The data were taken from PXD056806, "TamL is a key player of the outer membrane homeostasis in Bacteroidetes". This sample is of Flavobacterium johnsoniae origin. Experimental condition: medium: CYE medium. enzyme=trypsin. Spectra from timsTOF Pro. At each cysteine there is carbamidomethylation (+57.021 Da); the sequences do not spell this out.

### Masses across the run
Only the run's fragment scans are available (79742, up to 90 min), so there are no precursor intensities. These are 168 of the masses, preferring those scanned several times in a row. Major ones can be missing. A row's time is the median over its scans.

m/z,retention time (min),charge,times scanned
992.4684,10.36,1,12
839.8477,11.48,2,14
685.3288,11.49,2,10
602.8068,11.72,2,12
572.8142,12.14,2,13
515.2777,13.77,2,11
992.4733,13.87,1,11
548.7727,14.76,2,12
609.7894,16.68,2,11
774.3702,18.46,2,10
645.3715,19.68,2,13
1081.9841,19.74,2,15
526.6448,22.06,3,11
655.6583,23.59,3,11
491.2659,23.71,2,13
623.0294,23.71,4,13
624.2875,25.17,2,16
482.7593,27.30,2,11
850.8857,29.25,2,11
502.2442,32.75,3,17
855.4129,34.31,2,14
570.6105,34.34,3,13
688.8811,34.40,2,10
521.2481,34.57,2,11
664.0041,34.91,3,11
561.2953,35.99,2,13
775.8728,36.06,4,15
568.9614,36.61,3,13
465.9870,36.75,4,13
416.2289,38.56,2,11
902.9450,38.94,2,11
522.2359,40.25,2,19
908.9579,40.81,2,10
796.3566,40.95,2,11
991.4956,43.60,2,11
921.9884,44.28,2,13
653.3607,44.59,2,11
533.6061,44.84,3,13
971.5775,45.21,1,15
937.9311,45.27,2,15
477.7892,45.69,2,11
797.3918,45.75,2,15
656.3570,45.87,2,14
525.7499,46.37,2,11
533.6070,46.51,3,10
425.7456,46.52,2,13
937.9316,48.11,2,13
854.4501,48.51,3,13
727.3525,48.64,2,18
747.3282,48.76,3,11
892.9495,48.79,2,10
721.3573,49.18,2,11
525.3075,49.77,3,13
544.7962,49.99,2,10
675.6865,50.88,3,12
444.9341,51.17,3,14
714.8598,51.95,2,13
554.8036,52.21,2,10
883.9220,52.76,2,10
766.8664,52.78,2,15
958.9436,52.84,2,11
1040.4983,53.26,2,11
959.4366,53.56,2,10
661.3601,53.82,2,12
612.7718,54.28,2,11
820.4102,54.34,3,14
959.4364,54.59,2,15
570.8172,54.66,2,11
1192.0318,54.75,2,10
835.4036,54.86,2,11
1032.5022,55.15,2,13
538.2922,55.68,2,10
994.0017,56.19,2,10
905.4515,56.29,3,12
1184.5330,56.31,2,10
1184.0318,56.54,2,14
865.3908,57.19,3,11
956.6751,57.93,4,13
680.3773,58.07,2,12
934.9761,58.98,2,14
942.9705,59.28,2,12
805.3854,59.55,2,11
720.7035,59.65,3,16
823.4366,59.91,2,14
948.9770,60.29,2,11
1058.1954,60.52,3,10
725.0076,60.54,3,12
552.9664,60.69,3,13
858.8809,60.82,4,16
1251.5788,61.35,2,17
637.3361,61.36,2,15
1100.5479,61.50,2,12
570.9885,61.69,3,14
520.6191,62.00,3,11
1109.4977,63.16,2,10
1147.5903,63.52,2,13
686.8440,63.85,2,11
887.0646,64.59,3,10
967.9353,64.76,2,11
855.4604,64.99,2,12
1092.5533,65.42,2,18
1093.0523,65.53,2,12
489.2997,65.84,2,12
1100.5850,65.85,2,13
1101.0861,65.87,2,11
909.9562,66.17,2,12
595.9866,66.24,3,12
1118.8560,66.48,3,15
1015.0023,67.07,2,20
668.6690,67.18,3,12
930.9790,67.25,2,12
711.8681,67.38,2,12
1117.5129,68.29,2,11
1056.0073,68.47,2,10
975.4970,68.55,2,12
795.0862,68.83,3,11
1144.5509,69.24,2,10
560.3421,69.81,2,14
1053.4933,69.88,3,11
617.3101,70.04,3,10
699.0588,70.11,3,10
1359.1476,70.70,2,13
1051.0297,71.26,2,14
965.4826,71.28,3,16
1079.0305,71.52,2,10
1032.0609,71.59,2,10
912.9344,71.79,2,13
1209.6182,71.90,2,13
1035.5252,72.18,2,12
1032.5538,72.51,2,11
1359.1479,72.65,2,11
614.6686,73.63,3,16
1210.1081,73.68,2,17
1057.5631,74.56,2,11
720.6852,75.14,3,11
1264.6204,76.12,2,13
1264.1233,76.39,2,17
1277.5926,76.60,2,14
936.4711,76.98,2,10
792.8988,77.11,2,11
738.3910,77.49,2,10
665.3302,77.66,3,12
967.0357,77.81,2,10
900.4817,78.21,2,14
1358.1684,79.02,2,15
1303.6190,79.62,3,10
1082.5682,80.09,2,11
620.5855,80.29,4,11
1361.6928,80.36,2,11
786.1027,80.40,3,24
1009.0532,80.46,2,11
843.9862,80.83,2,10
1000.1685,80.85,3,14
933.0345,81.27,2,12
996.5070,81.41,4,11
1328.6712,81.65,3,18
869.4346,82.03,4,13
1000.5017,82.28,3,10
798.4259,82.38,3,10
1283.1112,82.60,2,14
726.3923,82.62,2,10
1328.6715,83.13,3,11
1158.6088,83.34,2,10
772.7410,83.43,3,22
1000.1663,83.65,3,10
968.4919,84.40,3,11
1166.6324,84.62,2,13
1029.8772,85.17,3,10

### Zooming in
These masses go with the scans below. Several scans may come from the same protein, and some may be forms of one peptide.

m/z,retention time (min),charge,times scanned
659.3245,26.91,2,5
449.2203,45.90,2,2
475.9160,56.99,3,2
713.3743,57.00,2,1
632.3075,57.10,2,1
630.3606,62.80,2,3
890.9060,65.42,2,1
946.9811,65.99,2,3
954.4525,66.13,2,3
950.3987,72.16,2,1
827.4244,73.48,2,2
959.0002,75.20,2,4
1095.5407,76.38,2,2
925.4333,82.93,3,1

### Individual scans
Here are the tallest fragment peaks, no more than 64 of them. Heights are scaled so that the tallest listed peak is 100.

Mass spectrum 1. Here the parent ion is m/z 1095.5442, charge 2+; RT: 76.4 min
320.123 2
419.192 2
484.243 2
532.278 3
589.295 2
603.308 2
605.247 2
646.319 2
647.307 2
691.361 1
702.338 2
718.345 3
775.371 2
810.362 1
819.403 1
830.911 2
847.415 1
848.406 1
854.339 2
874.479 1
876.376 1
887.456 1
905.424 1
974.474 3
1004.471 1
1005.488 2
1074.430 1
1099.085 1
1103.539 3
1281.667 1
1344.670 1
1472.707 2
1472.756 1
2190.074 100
Possible peptides:
* DGFVLGEGAGALVLEDYEHAK: 99%
Protein: 3-oxoacyl-[acyl-carrier-protein] synthase 2 (SAMN05444388_101803, A0A1M5HCY0)
Fragment ions: 484.24 y4, 647.31 y5, 1004.47 y8, 1103.54 y9, 1344.67 y12, 1472.76 y14, 320.12 b3, 419.19 b4, 532.28 b5, 589.30 b6, 718.35 b7, 775.37 b8, 974.47 b11, 1281.67 b14-18, 2190.07 parent

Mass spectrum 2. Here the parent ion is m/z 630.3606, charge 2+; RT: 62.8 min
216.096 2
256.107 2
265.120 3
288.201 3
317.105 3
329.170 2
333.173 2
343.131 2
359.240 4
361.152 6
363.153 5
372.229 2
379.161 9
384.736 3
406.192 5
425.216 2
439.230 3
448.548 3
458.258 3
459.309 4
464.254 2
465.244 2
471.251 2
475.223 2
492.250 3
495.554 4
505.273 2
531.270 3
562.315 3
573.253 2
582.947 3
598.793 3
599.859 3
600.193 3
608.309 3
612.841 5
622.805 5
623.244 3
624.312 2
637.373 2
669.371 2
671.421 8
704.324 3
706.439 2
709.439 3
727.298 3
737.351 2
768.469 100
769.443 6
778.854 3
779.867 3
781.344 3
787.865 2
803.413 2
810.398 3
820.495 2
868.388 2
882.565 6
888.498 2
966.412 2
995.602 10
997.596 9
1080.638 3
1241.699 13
Possible peptides:
* YTNLPNVVALR: 99%
Protein: Acyl-CoA dehydrogenase domain protein (Fjoh_4756, A5FAM0)
Fragment ions: 288.20 y2, 359.24 y3, 671.42 y6, 768.47 y7, 384.74 y7^2, 995.60 y9, 265.12 b2, 379.16 b3, 492.25 b4, 361.15 b3-18, 475.22 b4-17, 464.25 a4, 216.10 int(TN), 439.23 int(NLPN)

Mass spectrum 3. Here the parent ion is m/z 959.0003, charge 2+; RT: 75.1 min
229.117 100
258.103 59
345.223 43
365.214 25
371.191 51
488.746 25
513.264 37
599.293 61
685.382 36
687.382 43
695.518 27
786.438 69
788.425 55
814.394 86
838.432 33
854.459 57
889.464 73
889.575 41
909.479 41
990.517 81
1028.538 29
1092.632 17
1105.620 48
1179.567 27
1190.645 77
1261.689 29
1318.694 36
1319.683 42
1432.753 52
Possible peptides:
* DIEQIGASLTTTNDILGR: 99%
Protein: CarboxypepD_reg-like domain-containing protein (SAMN05444388_101465, A0A1M5GLI3)
Fragment ions: 345.22 y3, 687.38 y6, 788.43 y7, 889.46 y8, 990.52 y9, 1190.65 y11, 1261.69 y12, 1318.69 y13, 229.12 b2, 599.29 b5, 814.39 b8, 1028.54 b10, 909.48 b9-18, 371.19 int(IEQ)

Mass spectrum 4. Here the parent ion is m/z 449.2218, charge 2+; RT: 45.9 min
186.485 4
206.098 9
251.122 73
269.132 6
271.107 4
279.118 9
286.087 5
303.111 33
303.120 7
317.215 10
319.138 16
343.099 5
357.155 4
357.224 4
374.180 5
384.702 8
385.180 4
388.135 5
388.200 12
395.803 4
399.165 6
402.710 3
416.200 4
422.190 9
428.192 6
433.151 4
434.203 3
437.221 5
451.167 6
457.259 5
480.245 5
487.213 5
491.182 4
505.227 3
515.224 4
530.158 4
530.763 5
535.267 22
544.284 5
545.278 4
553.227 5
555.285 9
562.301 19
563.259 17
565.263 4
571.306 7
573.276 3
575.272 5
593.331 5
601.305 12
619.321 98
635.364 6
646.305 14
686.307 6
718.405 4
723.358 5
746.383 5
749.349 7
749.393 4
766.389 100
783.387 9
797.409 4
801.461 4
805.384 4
Possible peptides:
* MFGNMIGK: 95%
Protein: Glycerol-3-phosphate dehydrogenase (Fjoh_0762, A5FLX1)
Fragment ions: 317.22 y3, 562.30 y5, 619.32 y6, 766.39 y7, 279.12 b2, 545.28 y5-17, 433.15 b4-17, 251.12 a2, 303.11 int(GNM), 319.14 int(FGN)

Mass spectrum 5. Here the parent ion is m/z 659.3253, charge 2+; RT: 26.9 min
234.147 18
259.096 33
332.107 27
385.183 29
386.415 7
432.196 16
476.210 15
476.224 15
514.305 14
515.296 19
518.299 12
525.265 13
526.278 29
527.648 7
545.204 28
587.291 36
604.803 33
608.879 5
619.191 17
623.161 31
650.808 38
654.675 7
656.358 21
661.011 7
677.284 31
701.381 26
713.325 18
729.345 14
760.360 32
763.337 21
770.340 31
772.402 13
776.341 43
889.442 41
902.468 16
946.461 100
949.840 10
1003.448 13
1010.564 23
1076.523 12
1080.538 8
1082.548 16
Possible peptides:
* GSNIGIVSNEDGR: 99%
Protein: CarboxypepD_reg-like domain-containing protein (SAMN05444388_101465, A0A1M5GLI3)
Fragment ions: 476.21 y4, 677.28 y6, 776.34 y7, 889.44 y8, 946.46 y9, 587.29 y11^2, 525.27 b6-17, 650.81 parent-17^2

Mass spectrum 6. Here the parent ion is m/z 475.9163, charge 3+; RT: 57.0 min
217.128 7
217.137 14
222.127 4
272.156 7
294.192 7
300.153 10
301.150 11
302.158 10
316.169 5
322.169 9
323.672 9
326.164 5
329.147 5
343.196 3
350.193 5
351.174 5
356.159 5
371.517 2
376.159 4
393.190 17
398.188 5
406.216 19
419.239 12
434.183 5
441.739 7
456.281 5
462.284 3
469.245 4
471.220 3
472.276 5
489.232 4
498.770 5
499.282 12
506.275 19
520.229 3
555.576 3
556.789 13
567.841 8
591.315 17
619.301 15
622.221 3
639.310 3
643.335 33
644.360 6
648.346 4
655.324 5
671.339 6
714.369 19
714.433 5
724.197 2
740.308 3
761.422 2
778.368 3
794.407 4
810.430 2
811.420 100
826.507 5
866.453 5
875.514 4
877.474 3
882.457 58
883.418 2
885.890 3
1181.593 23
Possible peptides:
* MIADIAPAHISMR: 99%
Protein: 3-oxoacyl-[acyl-carrier-protein] synthase 2 (SAMN05444388_101803, A0A1M5HCY0)
Fragment ions: 393.19 y3, 506.28 y4, 643.34 y5, 322.17 y5^2, 714.37 y6, 811.42 y7, 406.22 y7^2, 882.46 y8, 441.74 y8^2, 1181.59 y11, 591.32 y11^2, 316.17 b3, 376.16 y3-17, 794.41 y7-17, 217.14 a2, 300.15 int(IAD), 419.24 int(PAHI)

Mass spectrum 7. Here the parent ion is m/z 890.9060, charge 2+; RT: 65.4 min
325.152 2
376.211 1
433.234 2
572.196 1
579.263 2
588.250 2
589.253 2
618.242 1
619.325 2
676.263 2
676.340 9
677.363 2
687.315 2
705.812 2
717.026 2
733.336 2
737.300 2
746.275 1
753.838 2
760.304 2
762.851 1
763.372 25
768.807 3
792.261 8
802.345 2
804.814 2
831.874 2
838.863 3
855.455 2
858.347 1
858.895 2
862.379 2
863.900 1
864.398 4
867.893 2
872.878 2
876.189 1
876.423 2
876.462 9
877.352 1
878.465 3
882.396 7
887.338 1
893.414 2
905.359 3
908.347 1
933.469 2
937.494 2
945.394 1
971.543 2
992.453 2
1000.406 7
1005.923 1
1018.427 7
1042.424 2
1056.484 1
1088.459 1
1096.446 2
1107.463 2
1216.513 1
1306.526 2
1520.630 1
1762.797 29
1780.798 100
Possible peptides:
* NYNNNLDREYYFR: 60%
Protein: OmpA/MotB domain protein (Fjoh_2275, A5FHL7), if the peptide is right
Fragment ions: 933.47 y6, 733.34 b6, 882.40 parent-17^2, 1780.80 parent

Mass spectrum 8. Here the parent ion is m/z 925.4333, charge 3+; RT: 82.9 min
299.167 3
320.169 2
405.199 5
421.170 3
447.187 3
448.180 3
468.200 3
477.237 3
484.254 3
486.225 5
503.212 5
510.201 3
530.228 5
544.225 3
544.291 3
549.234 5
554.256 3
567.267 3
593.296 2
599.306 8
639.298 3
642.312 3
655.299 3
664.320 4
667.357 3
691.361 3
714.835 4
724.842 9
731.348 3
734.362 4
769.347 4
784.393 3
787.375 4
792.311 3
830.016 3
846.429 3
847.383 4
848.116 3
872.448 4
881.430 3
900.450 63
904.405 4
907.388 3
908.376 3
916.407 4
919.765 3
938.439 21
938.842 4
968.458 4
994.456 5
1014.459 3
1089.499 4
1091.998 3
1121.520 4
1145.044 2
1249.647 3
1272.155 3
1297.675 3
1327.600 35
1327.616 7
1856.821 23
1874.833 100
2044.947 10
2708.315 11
Possible peptides:
* VQEELMGIPSFDTPDFSELFSEEK: 90%
Protein: Acyl-CoA dehydrogenase domain protein (Fjoh_4756, A5FAM0)
Fragment ions: 405.20 y3, 639.30 y5, 881.43 y7, 968.46 y8, 1327.60 y11, 714.84 y12^2, 1874.83 y16, 994.46 y17^2, 2044.95 y18, 1145.04 y20^2, 486.23 b4, 599.31 b5, 787.38 b7, 900.45 b8, 734.36 y6-18, 655.30 y11-18^2, 1856.82 y16-18, 1014.46 y18-17^2, 468.20 b4-18, 769.35 b7-18, 919.77 parent-17^3, 447.19 int(PSFD), 477.24 int(FSEL)

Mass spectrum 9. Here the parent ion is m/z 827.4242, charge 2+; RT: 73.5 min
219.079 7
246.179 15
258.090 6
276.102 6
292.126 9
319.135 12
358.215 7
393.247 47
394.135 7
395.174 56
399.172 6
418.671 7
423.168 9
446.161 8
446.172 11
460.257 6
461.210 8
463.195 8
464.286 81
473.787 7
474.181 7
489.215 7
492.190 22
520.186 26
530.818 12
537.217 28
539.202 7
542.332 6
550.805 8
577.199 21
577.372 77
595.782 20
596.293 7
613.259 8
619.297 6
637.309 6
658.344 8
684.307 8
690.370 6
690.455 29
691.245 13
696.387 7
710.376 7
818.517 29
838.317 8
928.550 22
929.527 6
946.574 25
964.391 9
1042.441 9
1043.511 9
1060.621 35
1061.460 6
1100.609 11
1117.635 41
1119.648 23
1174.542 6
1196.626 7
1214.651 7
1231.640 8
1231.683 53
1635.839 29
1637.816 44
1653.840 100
Possible peptides:
* MSGFNGNQQILAFVK: 99%
Protein: CarboxypepD_reg-like domain-containing protein (SAMN05444388_101465, A0A1M5GLI3)
Fragment ions: 246.18 y2, 393.25 y3, 464.29 y4, 577.37 y5, 690.46 y6, 818.52 y7, 946.57 y8, 473.79 y8^2, 1060.62 y9, 530.82 y9^2, 1117.64 y10, 1231.68 y11, 219.08 b2, 276.10 b3, 423.17 b4, 537.22 b5, 964.39 b9, 929.53 y8-17, 1100.61 y10-17, 550.81 y10-17^2, 1214.65 y11-17, 258.09 b3-18, 520.19 b5-17, 577.20 b6-17, 691.25 b7-17, 395.17 a4, 1653.84 parent

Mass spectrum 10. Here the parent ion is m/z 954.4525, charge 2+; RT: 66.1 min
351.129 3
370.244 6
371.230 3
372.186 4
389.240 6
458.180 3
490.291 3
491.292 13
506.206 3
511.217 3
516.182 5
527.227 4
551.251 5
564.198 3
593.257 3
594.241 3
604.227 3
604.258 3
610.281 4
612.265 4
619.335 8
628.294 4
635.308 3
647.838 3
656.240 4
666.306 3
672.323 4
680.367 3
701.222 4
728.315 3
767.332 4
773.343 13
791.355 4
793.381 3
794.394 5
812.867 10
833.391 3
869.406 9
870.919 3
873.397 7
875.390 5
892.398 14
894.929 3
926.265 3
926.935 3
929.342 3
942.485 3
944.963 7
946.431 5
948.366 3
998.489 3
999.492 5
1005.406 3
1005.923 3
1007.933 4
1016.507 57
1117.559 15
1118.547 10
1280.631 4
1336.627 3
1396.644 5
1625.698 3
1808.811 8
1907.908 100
Possible peptides:
* VALNDDYTPNWETIEK: 99%
Protein: Methionine aminotransferase (SAMN05444388_102647, A0A1M5JR32)
Fragment ions: 389.24 y3, 490.29 y4, 619.34 y5, 1016.51 y8, 1117.56 y9, 1280.63 y10, 812.87 y13^2, 869.41 y14^2, 1808.81 y15, 628.29 b6, 791.36 b7, 892.40 b8, 371.23 y3-18, 998.49 y8-18, 999.49 y8-17, 610.28 b6-18, 773.34 b7-18, 875.39 b8-17, 1907.91 parent, 527.23 int(PNWE)

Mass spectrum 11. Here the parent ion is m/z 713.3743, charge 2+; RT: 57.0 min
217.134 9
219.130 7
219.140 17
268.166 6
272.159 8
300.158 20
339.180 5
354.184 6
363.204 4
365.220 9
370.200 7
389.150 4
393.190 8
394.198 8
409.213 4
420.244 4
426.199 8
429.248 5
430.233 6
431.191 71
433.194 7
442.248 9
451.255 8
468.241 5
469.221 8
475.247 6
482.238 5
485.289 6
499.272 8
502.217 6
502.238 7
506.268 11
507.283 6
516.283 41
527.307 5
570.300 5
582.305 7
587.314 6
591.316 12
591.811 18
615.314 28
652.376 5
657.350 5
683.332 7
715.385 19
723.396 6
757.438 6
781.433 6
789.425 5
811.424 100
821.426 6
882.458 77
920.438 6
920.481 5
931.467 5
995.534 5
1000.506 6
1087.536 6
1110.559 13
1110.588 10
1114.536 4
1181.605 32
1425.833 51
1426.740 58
The same neutral mass as scan 6, at another charge and at about the same time. Recurring here: that scan's y3, y4, y7, y8, y11 and y11^2.
Possible peptides:
* MIADIAPAHISMR: 99%
Protein: 3-oxoacyl-[acyl-carrier-protein] synthase 2 (SAMN05444388_101803, A0A1M5HCY0)
Fragment ions: 393.19 y3, 506.27 y4, 811.42 y7, 882.46 y8, 995.53 y9, 1110.56 y10, 1181.61 y11, 591.32 y11^2, 431.19 b4, 615.31 b6, 920.48 b9, 582.31 y11-18^2, 217.13 a2, 469.22 int(HISM)

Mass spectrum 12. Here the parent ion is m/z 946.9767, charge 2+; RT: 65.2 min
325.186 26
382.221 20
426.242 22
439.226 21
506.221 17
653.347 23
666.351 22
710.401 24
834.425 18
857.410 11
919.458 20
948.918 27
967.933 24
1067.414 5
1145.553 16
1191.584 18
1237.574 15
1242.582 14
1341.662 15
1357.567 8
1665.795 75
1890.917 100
Possible peptides:
* NLPINTPNSEFGAVEYK: 90%
Protein: OmpA/MotB domain protein (Fjoh_2275, A5FHL7)
Fragment ions: 439.23 y3, 666.35 y6, 1665.80 y15, 325.19 b3

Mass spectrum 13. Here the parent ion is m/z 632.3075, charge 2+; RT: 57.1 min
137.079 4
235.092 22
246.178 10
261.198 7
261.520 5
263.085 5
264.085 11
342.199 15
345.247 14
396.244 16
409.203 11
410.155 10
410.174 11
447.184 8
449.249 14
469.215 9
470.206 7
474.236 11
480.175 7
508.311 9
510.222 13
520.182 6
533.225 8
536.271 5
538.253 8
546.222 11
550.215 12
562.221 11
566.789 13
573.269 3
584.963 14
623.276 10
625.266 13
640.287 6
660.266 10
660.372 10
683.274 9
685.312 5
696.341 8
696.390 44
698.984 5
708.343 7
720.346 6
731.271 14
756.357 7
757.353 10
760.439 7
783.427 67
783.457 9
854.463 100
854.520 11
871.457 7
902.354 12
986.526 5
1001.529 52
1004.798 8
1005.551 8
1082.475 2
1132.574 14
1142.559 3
Possible peptides:
* MMFASSTYVVK: 99%
Protein: Lipoprotein (SAMN05444388_11370, A0A1M5UA25)
Fragment ions: 246.18 y2, 345.25 y3, 508.31 y4, 696.39 y6, 783.43 y7, 854.46 y8, 1001.53 y9, 1132.57 y10, 566.79 y10^2, 263.09 b2, 410.16 b3, 550.22 b5-18, 235.09 a2

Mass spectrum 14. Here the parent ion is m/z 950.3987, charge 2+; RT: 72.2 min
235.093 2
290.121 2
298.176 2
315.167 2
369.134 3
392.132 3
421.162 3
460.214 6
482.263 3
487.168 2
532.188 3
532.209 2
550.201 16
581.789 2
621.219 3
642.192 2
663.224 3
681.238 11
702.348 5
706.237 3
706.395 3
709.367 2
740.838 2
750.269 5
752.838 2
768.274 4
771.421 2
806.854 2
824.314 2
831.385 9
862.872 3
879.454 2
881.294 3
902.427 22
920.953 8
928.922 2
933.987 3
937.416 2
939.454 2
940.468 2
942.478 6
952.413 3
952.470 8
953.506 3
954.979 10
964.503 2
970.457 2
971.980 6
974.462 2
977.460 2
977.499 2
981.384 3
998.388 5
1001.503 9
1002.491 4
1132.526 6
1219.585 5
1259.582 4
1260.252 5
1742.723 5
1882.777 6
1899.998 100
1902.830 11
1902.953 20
Possible peptides:
* SAMMEMSMVAEGYYATK: 99%
Protein: Glycerol-3-phosphate dehydrogenase (Fjoh_0762, A5FLX1)
Fragment ions: 482.26 y4, 702.35 y6, 831.39 y7, 902.43 y8, 1001.50 y9, 1132.53 y10, 1219.59 y11, 290.12 b3, 421.16 b4, 550.20 b5, 681.24 b6, 768.27 b7, 998.39 b9, 862.87 y15-17^2, 532.19 b5-18, 663.22 b6-18, 750.27 b7-18, 881.29 b8-18, 392.13 int(MME)

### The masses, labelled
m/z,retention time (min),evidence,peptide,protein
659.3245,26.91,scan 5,GSNIGIVSNEDGR,CarboxypepD_reg-like domain-containing protein (A0A1M5GLI3)
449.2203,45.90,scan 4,MFGNMIGK,Glycerol-3-phosphate dehydrogenase (A5FLX1)
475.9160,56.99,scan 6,MIADIAPAHISMR,3-oxoacyl-[acyl-carrier-protein] synthase 2 (A0A1M5HCY0)
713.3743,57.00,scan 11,MIADIAPAHISMR,3-oxoacyl-[acyl-carrier-protein] synthase 2 (A0A1M5HCY0)
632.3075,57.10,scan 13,MMFASSTYVVK,Lipoprotein (A0A1M5UA25)
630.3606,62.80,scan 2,YTNLPNVVALR,Acyl-CoA dehydrogenase domain protein (A5FAM0)
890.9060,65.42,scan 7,NYNNNLDREYYFR (uncertain),"OmpA/MotB domain protein (A5FHL7), if the peptide is right"
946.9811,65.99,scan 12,NLPINTPNSEFGAVEYK,OmpA/MotB domain protein (A5FHL7)
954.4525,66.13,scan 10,VALNDDYTPNWETIEK,Methionine aminotransferase (A0A1M5JR32)
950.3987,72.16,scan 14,SAMMEMSMVAEGYYATK,Glycerol-3-phosphate dehydrogenase (A5FLX1)
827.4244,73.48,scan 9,MSGFNGNQQILAFVK,CarboxypepD_reg-like domain-containing protein (A0A1M5GLI3)
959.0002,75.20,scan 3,DIEQIGASLTTTNDILGR,CarboxypepD_reg-like domain-containing protein (A0A1M5GLI3)
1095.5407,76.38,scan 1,DGFVLGEGAGALVLEDYEHAK,3-oxoacyl-[acyl-carrier-protein] synthase 2 (A0A1M5HCY0)
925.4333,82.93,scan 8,VQEELMGIPSFDTPDFSELFSEEK,Acyl-CoA dehydrogenase domain protein (A5FAM0)

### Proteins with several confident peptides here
- Scans 1, 6 and 11: 2 peptides of 3-oxoacyl-[acyl-carrier-protein] synthase 2 (SAMN05444388_101803, A0A1M5HCY0). These scans cover residues 139-151 and 229-249 of its 417 residues.
- Scans 2 and 8: 2 peptides of Acyl-CoA dehydrogenase domain protein (Fjoh_4756, A5FAM0). These scans cover residues 441-464 and 576-586 of its 601 residues.
- Scans 3, 5 and 9: 3 peptides of CarboxypepD_reg-like domain-containing protein (SAMN05444388_101465, A0A1M5GLI3). These scans cover residues 54-66, 224-238 and 530-547 of its 841 residues.
- Scans 4 and 14: 2 peptides of Glycerol-3-phosphate dehydrogenase (Fjoh_0762, A5FLX1). These scans cover residues 261-268 and 274-290 of its 331 residues.